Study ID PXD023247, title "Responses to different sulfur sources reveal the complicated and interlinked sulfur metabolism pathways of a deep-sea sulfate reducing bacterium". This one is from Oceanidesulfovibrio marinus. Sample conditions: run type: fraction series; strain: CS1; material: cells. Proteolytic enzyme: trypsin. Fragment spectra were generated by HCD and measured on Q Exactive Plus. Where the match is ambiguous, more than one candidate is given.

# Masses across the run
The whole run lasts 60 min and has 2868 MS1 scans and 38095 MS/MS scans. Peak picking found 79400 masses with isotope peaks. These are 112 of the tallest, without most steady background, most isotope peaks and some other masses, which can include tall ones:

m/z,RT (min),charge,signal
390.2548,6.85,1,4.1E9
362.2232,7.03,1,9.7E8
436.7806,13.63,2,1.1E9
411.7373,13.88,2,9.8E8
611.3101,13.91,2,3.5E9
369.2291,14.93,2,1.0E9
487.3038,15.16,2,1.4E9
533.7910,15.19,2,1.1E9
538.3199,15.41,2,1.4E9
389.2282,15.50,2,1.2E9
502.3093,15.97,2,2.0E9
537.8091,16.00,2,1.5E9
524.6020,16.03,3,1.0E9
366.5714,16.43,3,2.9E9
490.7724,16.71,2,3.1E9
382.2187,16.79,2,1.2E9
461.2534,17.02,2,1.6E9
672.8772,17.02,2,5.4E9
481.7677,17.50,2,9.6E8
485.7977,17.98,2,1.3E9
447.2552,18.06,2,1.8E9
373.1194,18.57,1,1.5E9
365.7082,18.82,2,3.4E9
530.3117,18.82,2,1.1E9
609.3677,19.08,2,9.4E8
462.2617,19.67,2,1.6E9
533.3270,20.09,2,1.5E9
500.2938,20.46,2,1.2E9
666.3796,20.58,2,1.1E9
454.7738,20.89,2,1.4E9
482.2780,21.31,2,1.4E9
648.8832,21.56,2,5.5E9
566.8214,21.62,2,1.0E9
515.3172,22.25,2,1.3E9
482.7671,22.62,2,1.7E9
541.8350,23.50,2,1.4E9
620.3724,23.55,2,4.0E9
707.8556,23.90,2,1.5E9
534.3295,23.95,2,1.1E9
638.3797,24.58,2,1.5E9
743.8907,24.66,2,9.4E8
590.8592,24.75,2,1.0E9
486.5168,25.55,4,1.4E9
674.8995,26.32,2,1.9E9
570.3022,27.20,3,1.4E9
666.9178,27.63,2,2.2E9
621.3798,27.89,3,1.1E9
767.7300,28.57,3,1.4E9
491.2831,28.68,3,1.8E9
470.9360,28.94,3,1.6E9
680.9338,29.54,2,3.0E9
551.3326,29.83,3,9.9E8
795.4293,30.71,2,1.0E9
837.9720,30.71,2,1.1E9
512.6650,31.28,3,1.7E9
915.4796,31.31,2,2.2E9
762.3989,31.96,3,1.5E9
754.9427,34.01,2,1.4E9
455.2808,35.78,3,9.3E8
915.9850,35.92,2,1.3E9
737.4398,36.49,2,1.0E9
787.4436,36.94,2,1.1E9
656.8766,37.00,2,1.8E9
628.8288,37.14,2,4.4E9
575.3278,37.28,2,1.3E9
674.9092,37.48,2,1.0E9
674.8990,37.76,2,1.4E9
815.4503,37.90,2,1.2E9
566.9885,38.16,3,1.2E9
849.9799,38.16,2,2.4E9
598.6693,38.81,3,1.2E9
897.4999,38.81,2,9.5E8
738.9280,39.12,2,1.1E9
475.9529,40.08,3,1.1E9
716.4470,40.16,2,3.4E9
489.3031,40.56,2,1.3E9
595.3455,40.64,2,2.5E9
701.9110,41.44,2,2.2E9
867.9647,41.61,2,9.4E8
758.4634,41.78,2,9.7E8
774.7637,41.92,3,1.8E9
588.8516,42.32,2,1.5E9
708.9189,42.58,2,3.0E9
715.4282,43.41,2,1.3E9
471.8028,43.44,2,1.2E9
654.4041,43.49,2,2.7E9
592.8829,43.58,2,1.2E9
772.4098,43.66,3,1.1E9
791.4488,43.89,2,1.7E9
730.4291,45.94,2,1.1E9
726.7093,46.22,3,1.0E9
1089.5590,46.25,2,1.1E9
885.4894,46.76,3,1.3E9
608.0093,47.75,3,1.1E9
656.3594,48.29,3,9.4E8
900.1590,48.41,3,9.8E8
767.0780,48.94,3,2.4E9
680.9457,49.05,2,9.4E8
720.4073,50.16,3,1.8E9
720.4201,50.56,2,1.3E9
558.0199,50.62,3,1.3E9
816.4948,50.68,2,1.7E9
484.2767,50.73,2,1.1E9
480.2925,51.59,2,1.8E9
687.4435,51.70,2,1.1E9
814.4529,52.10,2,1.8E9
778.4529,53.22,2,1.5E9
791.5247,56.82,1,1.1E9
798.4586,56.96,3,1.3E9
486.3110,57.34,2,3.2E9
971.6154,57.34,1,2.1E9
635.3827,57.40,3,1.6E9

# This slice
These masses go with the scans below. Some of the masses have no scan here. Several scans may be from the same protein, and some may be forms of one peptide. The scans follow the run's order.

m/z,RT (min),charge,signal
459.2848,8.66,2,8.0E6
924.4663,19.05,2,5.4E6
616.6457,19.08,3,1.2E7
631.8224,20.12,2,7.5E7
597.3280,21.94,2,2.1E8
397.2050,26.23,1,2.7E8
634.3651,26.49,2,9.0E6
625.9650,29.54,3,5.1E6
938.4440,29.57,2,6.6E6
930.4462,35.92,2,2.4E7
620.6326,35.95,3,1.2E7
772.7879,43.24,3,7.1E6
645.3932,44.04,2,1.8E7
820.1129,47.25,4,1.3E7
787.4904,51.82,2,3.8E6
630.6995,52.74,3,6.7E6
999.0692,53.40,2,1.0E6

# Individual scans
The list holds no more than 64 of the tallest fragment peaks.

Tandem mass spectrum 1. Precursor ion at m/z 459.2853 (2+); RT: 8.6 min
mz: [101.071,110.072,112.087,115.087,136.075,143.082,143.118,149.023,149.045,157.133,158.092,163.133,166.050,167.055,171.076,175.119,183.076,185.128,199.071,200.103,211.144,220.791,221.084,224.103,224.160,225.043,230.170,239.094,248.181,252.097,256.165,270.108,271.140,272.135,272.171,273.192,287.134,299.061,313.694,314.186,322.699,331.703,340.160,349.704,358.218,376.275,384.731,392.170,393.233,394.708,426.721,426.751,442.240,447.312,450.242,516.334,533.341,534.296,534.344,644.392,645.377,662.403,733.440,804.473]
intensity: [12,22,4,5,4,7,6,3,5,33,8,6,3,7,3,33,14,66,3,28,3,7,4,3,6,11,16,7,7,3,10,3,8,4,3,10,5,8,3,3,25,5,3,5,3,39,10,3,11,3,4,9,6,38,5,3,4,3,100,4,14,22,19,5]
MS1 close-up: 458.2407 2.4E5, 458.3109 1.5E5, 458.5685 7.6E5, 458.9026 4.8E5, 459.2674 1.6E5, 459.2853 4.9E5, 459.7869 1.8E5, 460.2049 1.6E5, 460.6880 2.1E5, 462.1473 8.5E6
Putative IDs:
* IAAQSAK(+229.16) (confident, 99%)
Protein: Transcription termination/antitermination protein NusA (nusA, A0A6P1ZGN3)
Fragment matches:
imm Q 101.07
internal AA-CO 115.09
internal AA 143.08
a2+ 157.13
b2+ 185.13
internal AQ 200.10
tag ion 230.17
b3+ 256.17
internal AAQ 271.14
internal AQS 287.13
y4-H2O++ 322.70
y4++ 331.70
y5-H2O++ 358.22
y1+ 376.28
y2+ 447.31
y3-H2O+ 516.33
y3+ 534.34
y4-H2O+ 644.39
y4-NH3+ 645.38
y4+ 662.40
y5+ 733.44
y6+ 804.47

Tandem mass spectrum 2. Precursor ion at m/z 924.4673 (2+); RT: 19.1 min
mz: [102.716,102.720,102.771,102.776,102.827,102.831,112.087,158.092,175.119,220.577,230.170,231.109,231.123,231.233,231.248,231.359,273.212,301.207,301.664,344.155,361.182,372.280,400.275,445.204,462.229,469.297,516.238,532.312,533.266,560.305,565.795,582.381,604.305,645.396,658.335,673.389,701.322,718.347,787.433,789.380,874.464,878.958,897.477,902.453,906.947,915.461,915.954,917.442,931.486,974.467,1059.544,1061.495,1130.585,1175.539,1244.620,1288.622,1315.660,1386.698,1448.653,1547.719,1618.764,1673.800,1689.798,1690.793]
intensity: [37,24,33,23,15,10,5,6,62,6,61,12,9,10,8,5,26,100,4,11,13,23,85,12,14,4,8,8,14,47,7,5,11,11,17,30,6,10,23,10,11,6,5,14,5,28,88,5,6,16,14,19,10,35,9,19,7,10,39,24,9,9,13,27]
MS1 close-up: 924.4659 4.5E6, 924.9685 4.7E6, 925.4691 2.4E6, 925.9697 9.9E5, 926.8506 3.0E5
Putative IDs:
* (+229.16)-AVC(+57.02)INSGQANAATGER (confident, 99%)
Protein: Arginine biosynthesis bifunctional protein ArgJ (argJ, A0ABX6NF04)
Fragment matches:
imm R-NH3 112.09
y1-NH3+ 158.09
y1+ 175.12
tag ion 230.17
a1+ 273.21
b1+ 301.21
y3-NH3+ 344.16
y3+ 361.18
a2+ 372.28
b2+ 400.28
y4-NH3+ 445.20
y4+ 462.23
y5-NH3+ 516.24
a3+ 532.31
y5+ 533.27
b3+ 560.31
y6+ 604.31
a4+ 645.40
b4+ 673.39
y7-NH3+ 701.32
y7+ 718.35
b5+ 787.43
y8+ 789.38
b6+ 874.46
precursor-H2O++ 915.46
precursor-NH3++ 915.95
y9+ 917.44
b7+ 931.49
y10+ 974.47
b8+ 1059.54
y11+ 1061.50
b9+ 1130.59
y12+ 1175.54
b10+ 1244.62
y13+ 1288.62
b11+ 1315.66
b12+ 1386.70
y14+ 1448.65
y15+ 1547.72
b15+ 1673.80

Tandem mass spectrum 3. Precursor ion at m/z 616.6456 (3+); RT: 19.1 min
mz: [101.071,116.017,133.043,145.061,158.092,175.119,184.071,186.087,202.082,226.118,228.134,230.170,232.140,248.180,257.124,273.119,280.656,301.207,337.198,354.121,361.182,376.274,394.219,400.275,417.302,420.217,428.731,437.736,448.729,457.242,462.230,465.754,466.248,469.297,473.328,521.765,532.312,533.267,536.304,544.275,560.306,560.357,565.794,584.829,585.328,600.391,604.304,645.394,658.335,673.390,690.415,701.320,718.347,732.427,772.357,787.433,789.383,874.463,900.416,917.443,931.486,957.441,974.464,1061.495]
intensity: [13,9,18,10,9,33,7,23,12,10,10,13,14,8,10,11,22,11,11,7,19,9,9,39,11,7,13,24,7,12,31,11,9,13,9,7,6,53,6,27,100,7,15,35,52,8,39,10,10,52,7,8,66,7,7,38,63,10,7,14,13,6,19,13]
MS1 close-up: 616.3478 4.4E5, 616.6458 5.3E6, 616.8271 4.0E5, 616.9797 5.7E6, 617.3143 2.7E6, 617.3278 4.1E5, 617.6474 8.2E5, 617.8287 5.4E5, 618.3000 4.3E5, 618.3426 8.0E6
The same neutral mass as scan 2, at another charge and at about the same time. Shared peaks include scan 2's y4+, y5+, y6+, y7+, y8+, y9+, y10+ and y11+.
Putative IDs:
* (+229.16)-AVC(+57.02)INSGQANAATGER (confident, 99%)
Protein: Arginine biosynthesis bifunctional protein ArgJ (argJ, A0ABX6NF04)
Fragment matches:
imm Q 101.07
imm C(cam) 133.04
internal SG 145.06
y1-NH3+ 158.09
y1+ 175.12
internal NS-H2O 184.07
internal GQ 186.09
internal NS 202.08
internal IN 228.13
tag ion 230.17
internal GQA 257.12
internal SGQ 273.12
b1+ 301.21
y3+ 361.18
b2+ 400.28
y4+ 462.23
a3+ 532.31
y5+ 533.27
b3+ 560.31
y6+ 604.30
a4+ 645.39
b4+ 673.39
y7-NH3+ 701.32
y7+ 718.35
y8-NH3+ 772.36
b5+ 787.43
y8+ 789.38
b6+ 874.46
y9-NH3+ 900.42
y9+ 917.44
b7+ 931.49
y10-NH3+ 957.44
y10+ 974.46
y11+ 1061.50

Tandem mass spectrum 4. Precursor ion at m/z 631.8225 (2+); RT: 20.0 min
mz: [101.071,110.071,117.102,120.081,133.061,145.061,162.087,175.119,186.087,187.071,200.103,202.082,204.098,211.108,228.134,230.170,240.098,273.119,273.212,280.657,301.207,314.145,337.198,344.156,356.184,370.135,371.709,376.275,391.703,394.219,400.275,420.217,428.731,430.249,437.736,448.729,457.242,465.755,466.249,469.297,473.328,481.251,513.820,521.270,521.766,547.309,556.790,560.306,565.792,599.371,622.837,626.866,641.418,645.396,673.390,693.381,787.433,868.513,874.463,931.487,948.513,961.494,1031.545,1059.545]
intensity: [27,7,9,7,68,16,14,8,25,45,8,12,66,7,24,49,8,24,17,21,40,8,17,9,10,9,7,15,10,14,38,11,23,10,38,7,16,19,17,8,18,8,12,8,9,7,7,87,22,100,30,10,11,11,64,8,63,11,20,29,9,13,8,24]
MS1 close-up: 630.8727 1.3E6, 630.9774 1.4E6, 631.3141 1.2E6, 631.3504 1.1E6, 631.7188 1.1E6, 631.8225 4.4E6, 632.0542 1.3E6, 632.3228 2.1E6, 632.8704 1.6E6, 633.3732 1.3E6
Relative to scan 3, the neutral mass is about 585.28 Da lighter. The peaks in common include scan 3's b1+, b2+, b3+, b4+, b5+, b6+ and b7+. Shifted by that mass: scan 3's y7+ to 133.06 (y1+ here), y8+ to 204.10 (y2+ here).
Putative IDs:
* (+229.16)-AVC(+57.02)INSGQAN (confident, 99%)
Protein: Arginine biosynthesis bifunctional protein ArgJ (argJ, A0ABX6NF04)
Fragment matches:
imm Q 101.07
y1+ 133.06
internal SG 145.06
y2-H2O+ 186.09
y2-NH3+ 187.07
internal QA 200.10
internal NS 202.08
y2+ 204.10
internal IN 228.13
tag ion 230.17
internal SGQ 273.12
a1+ 273.21
b1+ 301.21
y3-H2O+ 314.15
internal SGQA 344.16
b2+ 400.28
b3+ 560.31
a4+ 645.40
b4+ 673.39
b5+ 787.43
b6+ 874.46
b7+ 931.49
a8+ 1031.55
b8+ 1059.55

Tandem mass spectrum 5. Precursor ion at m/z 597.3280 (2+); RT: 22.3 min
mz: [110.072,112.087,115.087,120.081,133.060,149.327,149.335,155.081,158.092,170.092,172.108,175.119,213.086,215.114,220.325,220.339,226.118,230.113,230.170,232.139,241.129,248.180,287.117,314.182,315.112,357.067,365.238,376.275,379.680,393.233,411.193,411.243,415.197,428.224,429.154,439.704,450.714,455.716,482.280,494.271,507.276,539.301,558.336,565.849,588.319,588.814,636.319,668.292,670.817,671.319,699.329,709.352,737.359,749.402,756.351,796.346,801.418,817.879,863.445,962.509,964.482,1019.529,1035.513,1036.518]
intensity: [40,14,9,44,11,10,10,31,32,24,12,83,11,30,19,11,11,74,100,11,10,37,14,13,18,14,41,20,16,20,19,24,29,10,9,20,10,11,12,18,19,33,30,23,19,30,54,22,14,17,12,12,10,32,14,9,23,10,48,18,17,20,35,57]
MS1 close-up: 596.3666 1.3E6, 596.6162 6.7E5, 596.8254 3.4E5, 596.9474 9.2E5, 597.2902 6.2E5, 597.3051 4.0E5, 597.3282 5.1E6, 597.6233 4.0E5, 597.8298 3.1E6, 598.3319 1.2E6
Putative IDs:
* (+229.16)-YNELNVGR (confident, 99%)
Protein: Transcription termination/antitermination protein NusA (nusA, A0A6P1ZGN3)
Fragment matches:
imm R-NH3 112.09
y1-NH3+ 158.09
y1+ 175.12
y2-NH3+ 215.11
tag ion 230.17
y2+ 232.14
y3-NH3+ 314.18
a1+ 365.24
b1+ 393.23
y4-NH3+ 428.22
b2+ 507.28
y5+ 558.34
precursor-H2O++ 588.32
precursor-NH3++ 588.81
b3+ 636.32
b4+ 749.40
y7+ 801.42
b5+ 863.45
b6+ 962.51
b7+ 1019.53

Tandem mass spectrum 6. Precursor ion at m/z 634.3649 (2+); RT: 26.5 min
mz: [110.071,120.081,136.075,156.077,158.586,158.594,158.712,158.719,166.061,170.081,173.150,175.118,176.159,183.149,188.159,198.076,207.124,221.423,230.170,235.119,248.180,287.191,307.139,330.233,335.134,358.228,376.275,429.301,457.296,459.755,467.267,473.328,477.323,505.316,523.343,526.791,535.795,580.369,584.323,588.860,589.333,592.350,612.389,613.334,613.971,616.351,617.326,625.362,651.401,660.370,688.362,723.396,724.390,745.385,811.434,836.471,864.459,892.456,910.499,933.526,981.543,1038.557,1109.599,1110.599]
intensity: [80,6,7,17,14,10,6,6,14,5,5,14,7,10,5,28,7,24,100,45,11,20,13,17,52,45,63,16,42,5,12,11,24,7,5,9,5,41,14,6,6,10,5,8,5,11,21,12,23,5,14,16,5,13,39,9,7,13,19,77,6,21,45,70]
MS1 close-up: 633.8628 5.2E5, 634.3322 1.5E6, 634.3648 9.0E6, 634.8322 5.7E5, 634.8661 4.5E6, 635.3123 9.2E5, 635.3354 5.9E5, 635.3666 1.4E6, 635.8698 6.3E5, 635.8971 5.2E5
Putative IDs:
* (+229.16)-GAVC(+57.02)AGFK(+229.16) (confident, 99%)
Protein: Arginine biosynthesis bifunctional protein ArgJ (argJ, A0ABX6NF04)
Fragment matches:
imm F 120.08
tag ion 230.17
b1+ 287.19
a2+ 330.23
b2+ 358.23
y1+ 376.28
a3+ 429.30
b3+ 457.30
y2+ 523.34
y3+ 580.37
a4+ 589.33
b4+ 617.33
precursor-H2O++ 625.36
y4+ 651.40
a5+ 660.37
b5+ 688.36
b6+ 745.39
y5+ 811.43
a7+ 864.46
b7+ 892.46
y6+ 910.50
y7+ 981.54

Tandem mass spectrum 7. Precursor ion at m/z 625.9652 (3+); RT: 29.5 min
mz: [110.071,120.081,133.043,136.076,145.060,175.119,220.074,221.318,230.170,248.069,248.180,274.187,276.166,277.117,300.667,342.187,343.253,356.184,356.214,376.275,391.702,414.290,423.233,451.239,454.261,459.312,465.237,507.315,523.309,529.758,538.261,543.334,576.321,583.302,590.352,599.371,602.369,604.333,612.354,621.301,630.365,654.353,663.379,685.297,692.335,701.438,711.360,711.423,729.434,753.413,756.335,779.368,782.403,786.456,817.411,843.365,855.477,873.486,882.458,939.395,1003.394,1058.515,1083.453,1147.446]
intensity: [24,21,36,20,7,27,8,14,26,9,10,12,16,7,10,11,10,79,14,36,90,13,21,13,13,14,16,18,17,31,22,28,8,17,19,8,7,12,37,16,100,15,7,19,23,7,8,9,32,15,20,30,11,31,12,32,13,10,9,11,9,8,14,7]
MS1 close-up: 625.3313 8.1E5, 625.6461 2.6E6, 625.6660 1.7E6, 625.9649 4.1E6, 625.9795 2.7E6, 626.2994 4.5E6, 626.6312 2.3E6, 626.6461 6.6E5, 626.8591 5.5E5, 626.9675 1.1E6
Putative IDs:
* (+229.16)-LAESVGSC(+57.02)SAM(+15.99)DFTR (confident, 99%)
Protein: Arginine biosynthesis bifunctional protein ArgJ (argJ, A0ABX6NF04)
Fragment matches:
imm F 120.08
imm C(cam) 133.04
y1+ 175.12
tag ion 230.17
y2+ 276.17
b1+ 343.25
b2+ 414.29
y3+ 423.23
y4+ 538.26
b3+ 543.33
a4+ 602.37
b4-H2O+ 612.35
y5-CH4SO+ 621.30
b4+ 630.37
y5+ 685.30
y6-CH4SO+ 692.34
a5+ 701.44
b5-H2O+ 711.42
b5+ 729.43
y6+ 756.34
y7-CH4SO+ 779.37
b6+ 786.46
y7+ 843.37
b7-H2O+ 855.48
b7+ 873.49
y8-CH4SO+ 939.40
y8+ 1003.39
y10-CH4SO+ 1083.45
y10+ 1147.45
Another precursor seems to contribute: (+229.16)-SHEQAFEYMM(+15.99)K(+229.16) (3+, m/z 625.64): y1+ 376.28, b2+ 454.26, y2+ 523.31, b3+ 583.30, y3+ 654.35, b4+ 711.36, b5+ 782.40, y4+ 817.41, b7+ 1058.52

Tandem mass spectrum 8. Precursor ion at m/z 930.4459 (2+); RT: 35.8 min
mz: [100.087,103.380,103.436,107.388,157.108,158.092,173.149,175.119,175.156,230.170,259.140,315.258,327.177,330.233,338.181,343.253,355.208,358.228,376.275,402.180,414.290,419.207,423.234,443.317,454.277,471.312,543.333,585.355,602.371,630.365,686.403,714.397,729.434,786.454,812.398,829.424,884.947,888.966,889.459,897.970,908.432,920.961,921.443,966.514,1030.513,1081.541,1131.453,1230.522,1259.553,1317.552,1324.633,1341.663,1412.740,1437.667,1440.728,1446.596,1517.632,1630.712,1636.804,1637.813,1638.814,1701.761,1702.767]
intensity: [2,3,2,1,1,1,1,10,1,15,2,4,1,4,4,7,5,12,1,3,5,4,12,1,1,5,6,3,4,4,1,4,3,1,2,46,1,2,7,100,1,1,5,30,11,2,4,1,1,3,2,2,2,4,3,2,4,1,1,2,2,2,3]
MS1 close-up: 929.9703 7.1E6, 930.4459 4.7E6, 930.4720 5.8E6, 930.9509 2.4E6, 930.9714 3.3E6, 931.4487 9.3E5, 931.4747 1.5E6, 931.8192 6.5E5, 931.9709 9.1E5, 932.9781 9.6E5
Compared with scan 7, the neutral mass is about 16.00 Da lighter. Shared peaks include scan 7's b1+, b2+, b3+, b4+, b5+, b6+, y1+ and y3+. Shifted by that mass: that scan's y10+ to 1131.45.
Putative IDs:
* (+229.16)-LAESVGSC(+57.02)SAMDFTR (confident, 99%)
Protein: Arginine biosynthesis bifunctional protein ArgJ (argJ, A0ABX6NF04)
Fragment matches:
y1-H2O+ 157.11
y1-NH3+ 158.09
y1+ 175.12
tag ion 230.17
y2-NH3+ 259.14
a1+ 315.26
b1+ 343.25
b2+ 414.29
y3+ 423.23
b3+ 543.33
a4+ 602.37
b4+ 630.37
b5+ 729.43
b6+ 786.45
precursor-H2O++ 921.44
y10+ 1131.45
y11+ 1230.52
y12+ 1317.55
y13+ 1446.60
y14+ 1517.63
Another precursor seems to contribute: (+229.16)-QLNEDPWTQVPM(+15.99)R (2+, m/z 929.97): y3+ 419.21, b2+ 471.31, b3+ 585.36, b4+ 714.40, b5+ 829.42, y8+ 1030.51, b9+ 1341.66, b10+ 1440.73

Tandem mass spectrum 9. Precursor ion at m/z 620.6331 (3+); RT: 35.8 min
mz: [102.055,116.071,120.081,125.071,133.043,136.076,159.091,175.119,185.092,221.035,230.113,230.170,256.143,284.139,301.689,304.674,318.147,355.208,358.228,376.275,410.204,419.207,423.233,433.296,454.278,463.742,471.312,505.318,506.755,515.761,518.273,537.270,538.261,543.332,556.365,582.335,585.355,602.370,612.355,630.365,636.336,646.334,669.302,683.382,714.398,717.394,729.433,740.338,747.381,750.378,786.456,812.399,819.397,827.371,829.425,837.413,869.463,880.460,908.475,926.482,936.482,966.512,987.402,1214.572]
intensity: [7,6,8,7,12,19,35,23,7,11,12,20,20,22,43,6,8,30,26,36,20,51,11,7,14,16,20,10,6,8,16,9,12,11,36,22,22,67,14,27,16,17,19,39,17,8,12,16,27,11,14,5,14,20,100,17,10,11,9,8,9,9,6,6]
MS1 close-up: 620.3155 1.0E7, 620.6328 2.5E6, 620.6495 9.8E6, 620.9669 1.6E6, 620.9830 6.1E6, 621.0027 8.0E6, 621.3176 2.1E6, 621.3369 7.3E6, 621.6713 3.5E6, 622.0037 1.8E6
Same neutral mass as scan 8, in a different charge state and at about the same time. Recurring here: that scan's b3+, b4+, b5+, b6+, y1+ and y3+.
Putative IDs:
* (+229.16)-LAESVGSC(+57.02)SAMDFTR (confident, 99%)
Protein: Arginine biosynthesis bifunctional protein ArgJ (argJ, A0ABX6NF04)
Fragment matches:
imm E 102.06
imm F 120.08
imm C(cam) 133.04
y1+ 175.12
tag ion 230.17
y3+ 423.23
y4+ 538.26
b3+ 543.33
a4+ 602.37
b4-H2O+ 612.36
b4+ 630.37
y5+ 669.30
b5+ 729.43
y6+ 740.34
b6+ 786.46
y7+ 827.37
y8+ 987.40
Another precursor seems to contribute: (+229.16)-QLNEDPWTQVPM(+15.99)R (3+, m/z 620.32): y3+ 419.21, b2+ 471.31, y4+ 518.27, b3+ 585.36, y5+ 646.33, b4+ 714.40, y6+ 747.38, b5+ 829.43, b6+ 926.48

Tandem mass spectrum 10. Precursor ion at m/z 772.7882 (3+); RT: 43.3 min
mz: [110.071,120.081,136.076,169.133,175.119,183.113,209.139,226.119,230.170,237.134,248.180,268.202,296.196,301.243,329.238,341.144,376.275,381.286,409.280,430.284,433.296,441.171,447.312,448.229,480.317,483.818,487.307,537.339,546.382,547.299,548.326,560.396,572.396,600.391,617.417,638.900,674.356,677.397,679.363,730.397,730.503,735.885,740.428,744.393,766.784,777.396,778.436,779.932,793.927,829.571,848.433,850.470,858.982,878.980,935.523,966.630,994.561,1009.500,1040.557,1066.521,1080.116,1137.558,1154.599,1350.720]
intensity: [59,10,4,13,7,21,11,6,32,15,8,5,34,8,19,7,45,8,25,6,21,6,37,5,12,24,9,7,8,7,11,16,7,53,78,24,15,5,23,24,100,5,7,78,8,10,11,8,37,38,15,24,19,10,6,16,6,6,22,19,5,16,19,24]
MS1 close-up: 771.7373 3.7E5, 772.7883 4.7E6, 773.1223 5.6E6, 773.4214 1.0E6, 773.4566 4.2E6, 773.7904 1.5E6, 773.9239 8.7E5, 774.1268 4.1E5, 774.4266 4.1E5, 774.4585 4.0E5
Putative IDs:
* (+229.16)-VTGLPGNGDGGPVHVLGIAK(+229.16) (confident, 99%)
Protein: Arginine biosynthesis bifunctional protein ArgJ (argJ, A0ABX6NF04)
Fragment matches:
imm H 110.07
internal VH-CO 209.14
tag ion 230.17
internal VH 237.13
a1+ 301.24
b1+ 329.24
y1+ 376.28
b2+ 430.28
internal PGNGD 441.17
y2+ 447.31
y7++ 483.82
b3+ 487.31
y3+ 560.40
a4+ 572.40
b4+ 600.39
y4+ 617.42
y11++ 638.90
y5+ 730.50
b14-NH3++ 735.89
b14++ 744.39
precursor-H2O+++ 766.78
b15++ 793.93
y6+ 829.57
b16++ 850.47
y16++ 858.98
b17++ 878.98
b18++ 935.52
y7+ 966.63
y19++ 994.56
b9+ 1040.56
b11+ 1154.60
b13+ 1350.72

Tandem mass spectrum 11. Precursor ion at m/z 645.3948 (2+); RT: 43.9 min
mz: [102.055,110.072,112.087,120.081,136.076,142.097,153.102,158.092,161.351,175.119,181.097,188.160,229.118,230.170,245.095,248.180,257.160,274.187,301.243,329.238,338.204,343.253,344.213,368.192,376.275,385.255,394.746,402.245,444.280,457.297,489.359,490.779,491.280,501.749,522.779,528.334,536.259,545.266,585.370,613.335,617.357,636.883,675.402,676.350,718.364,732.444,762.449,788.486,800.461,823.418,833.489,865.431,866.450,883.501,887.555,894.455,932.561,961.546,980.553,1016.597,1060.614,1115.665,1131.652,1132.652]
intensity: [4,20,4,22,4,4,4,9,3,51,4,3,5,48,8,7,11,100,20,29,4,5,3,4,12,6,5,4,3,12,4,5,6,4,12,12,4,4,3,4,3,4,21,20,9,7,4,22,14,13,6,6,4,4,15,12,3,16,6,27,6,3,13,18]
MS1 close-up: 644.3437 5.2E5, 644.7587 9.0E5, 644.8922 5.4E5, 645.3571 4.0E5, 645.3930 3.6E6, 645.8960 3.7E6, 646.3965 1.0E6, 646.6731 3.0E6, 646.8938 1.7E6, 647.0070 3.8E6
Putative IDs:
* (+229.16)-VQAFIVEVR (confident, 99%)
Protein: Transcription termination/antitermination protein NusA (nusA, A0A6P1ZGN3)
Fragment matches:
imm E 102.06
imm R-NH3 112.09
imm F 120.08
y1-NH3+ 158.09
y1+ 175.12
internal VE 229.12
tag ion 230.17
y2-NH3+ 257.16
y2+ 274.19
a1+ 301.24
b1+ 329.24
b2+ 457.30
b3+ 528.33
precursor-NH3++ 636.88
b4+ 675.40
y6+ 762.45
b5+ 788.49
y7+ 833.49
b6+ 887.56
y8+ 961.55
b7+ 1016.60
b8+ 1115.67

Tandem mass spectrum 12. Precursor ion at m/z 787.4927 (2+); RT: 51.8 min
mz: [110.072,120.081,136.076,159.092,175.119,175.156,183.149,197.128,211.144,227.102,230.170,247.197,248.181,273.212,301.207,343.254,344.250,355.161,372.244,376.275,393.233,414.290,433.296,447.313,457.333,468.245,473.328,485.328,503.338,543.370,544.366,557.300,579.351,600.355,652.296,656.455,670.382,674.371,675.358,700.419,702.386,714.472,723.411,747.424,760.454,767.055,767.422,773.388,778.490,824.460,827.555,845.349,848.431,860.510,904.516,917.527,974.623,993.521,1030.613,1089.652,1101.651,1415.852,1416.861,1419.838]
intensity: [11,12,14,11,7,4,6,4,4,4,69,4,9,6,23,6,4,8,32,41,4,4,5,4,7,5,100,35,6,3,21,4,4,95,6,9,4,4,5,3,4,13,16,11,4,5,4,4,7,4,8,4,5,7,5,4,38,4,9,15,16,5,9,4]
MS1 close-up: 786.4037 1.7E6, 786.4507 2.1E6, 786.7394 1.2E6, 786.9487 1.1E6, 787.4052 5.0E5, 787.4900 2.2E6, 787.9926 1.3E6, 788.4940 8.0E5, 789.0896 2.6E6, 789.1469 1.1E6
Putative IDs:
* (+229.16)-AAIN(+0.98)FLGLAPK(+229.16) (confident, 99%)
Protein: Transcription termination/antitermination protein NusA (nusA, A0A6P1ZGN3)
Fragment matches:
imm F 120.08
tag ion 230.17
a1+ 273.21
b1+ 301.21
a2+ 344.25
b2+ 372.24
y1+ 376.28
a3+ 457.33
y2+ 473.33
b3+ 485.33
y3+ 544.37
b4+ 600.36
y5+ 714.47
b5+ 747.42
precursor-H2O++ 778.49
y6+ 827.56
b6+ 860.51
b7+ 917.53
y7+ 974.62
b8+ 1030.61
y8+ 1089.65
b9+ 1101.65

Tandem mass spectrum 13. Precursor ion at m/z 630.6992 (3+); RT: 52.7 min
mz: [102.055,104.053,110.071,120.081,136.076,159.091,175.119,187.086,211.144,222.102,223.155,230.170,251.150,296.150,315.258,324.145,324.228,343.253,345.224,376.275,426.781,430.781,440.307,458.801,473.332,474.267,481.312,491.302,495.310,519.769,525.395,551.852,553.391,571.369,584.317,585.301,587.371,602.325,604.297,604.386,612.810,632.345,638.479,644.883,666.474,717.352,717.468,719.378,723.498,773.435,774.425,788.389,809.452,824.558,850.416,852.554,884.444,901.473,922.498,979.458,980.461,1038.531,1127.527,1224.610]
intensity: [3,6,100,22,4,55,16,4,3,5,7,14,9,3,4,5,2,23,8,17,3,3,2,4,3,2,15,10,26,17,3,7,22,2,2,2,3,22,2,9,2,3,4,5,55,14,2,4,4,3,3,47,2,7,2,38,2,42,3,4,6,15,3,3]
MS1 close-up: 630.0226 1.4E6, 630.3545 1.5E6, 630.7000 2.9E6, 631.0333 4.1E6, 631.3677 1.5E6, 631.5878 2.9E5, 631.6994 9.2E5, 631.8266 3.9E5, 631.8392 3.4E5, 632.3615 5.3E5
Putative IDs:
* (+229.16)-LPILWHLADQEAVR (confident, 99%)
Protein: Transcriptional regulator (DQK91_10890, A0A6P1ZFY7)
Fragment matches:
imm E 102.06
imm H 110.07
imm W 159.09
y1+ 175.12
internal PI 211.14
internal HL-CO 223.16
tag ion 230.17
internal HL 251.15
internal WH-CO 296.15
a1+ 315.26
internal WH 324.15
internal PIL 324.23
b1+ 343.25
y3+ 345.22
b2+ 440.31
y4+ 474.27
b6++ 495.31
y9++ 519.77
a3+ 525.40
b7++ 551.85
b3+ 553.39
y5-H2O+ 584.32
y5-NH3+ 585.30
b8++ 587.37
y5+ 602.33
y10-NH3++ 604.30
y10++ 612.81
a4+ 638.48
b9++ 644.88
b4+ 666.47
y6+ 717.35
b11++ 773.44
y13++ 774.43
y7+ 788.39
a5+ 824.56
b5+ 852.55
y8-NH3+ 884.44
y8+ 901.47
y9+ 1038.53
y10+ 1224.61

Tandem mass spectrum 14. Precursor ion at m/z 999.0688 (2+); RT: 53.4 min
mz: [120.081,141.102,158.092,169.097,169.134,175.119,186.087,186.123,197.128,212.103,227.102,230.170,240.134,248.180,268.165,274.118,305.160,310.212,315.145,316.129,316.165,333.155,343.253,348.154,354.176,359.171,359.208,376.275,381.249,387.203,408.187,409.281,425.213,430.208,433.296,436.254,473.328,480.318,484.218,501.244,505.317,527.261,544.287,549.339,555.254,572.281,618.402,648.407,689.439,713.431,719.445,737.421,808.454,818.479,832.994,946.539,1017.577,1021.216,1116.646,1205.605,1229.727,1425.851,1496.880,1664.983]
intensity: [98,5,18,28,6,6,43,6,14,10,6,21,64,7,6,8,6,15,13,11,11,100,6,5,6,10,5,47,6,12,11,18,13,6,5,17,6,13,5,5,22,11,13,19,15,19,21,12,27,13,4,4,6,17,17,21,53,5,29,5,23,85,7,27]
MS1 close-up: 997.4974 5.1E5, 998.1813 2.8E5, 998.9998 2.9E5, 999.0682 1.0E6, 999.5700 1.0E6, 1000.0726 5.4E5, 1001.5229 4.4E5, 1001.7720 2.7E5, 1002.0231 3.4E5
Putative IDs:
* NAFPAAPVLVAQEALEK(+229.16) (confident, 99%)
Protein: Arginine biosynthesis bifunctional protein ArgJ (argJ, A0ABX6NF04)
Fragment matches:
imm F 120.08
internal PA-CO 141.10
a2+ 158.09
internal PA 169.10
internal PV-CO 169.13
b2+ 186.09
internal PV 197.13
tag ion 230.17
internal PAA 240.13
internal APV 268.17
a3+ 305.16
internal PVL 310.21
b3-H2O+ 315.15
b3-NH3+ 316.13
internal AFP 316.17
b3+ 333.16
y1+ 376.28
internal APVL 381.25
internal AFPA 387.20
internal PVLV 409.28
b4+ 430.21
internal PAAPV 436.25
internal PVLVA 480.32
b5-NH3+ 484.22
b5+ 501.24
y2+ 505.32
a6+ 544.29
internal PAAPVL 549.34
b6-NH3+ 555.25
b6+ 572.28
y3+ 618.40
y4+ 689.44
y11++ 713.43
y5+ 818.48
y14++ 832.99
y6+ 946.54
y7+ 1017.58
y8+ 1116.65
y9+ 1229.73
y11+ 1425.85
y12+ 1496.88
y14+ 1664.98

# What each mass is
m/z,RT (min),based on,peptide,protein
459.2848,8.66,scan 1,IAAQSAK(+229.16),nusA
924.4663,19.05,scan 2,(+229.16)-AVC(+57.02)INSGQANAATGER,argJ
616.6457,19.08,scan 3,(+229.16)-AVC(+57.02)INSGQANAATGER,argJ
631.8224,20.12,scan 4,(+229.16)-AVC(+57.02)INSGQAN,argJ
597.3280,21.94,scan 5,(+229.16)-YNELNVGR,nusA
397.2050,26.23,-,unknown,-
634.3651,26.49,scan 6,(+229.16)-GAVC(+57.02)AGFK(+229.16),argJ
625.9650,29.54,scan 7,(+229.16)-LAESVGSC(+57.02)SAM(+15.99)DFTR,argJ
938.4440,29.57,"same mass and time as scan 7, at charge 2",(+229.16)-LAESVGSC(+57.02)SAM(+15.99)DFTR,argJ
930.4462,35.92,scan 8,(+229.16)-LAESVGSC(+57.02)SAMDFTR,argJ
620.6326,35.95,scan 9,(+229.16)-LAESVGSC(+57.02)SAMDFTR,argJ
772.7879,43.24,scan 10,(+229.16)-VTGLPGNGDGGPVHVLGIAK(+229.16),argJ
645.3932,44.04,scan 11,(+229.16)-VQAFIVEVR,nusA
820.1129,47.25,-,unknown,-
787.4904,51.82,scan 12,(+229.16)-AAIN(+0.98)FLGLAPK(+229.16),nusA
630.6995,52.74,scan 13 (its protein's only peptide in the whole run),(+229.16)-LPILWHLADQEAVR,Transcriptional regulator (A0A6P1ZFY7) (rests on one peptide)
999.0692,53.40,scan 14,NAFPAAPVLVAQEALEK(+229.16),argJ

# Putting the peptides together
- Scans 1, 5, 11 and 12: 4 peptides of Transcription termination/antitermination protein NusA (nusA, A0A6P1ZGN3). These scans cover residues 105-111, 178-186, 343-350 and 402-412 of its 459 residues.
- Scans 2, 3, 4, 6, 7, 8, 9, 10 and 14: 6 peptides of Arginine biosynthesis bifunctional protein ArgJ (argJ, A0ABX6NF04). These scans cover residues 11-18, 43-59, 65-80, 127-141 and 157-176 of its 398 residues.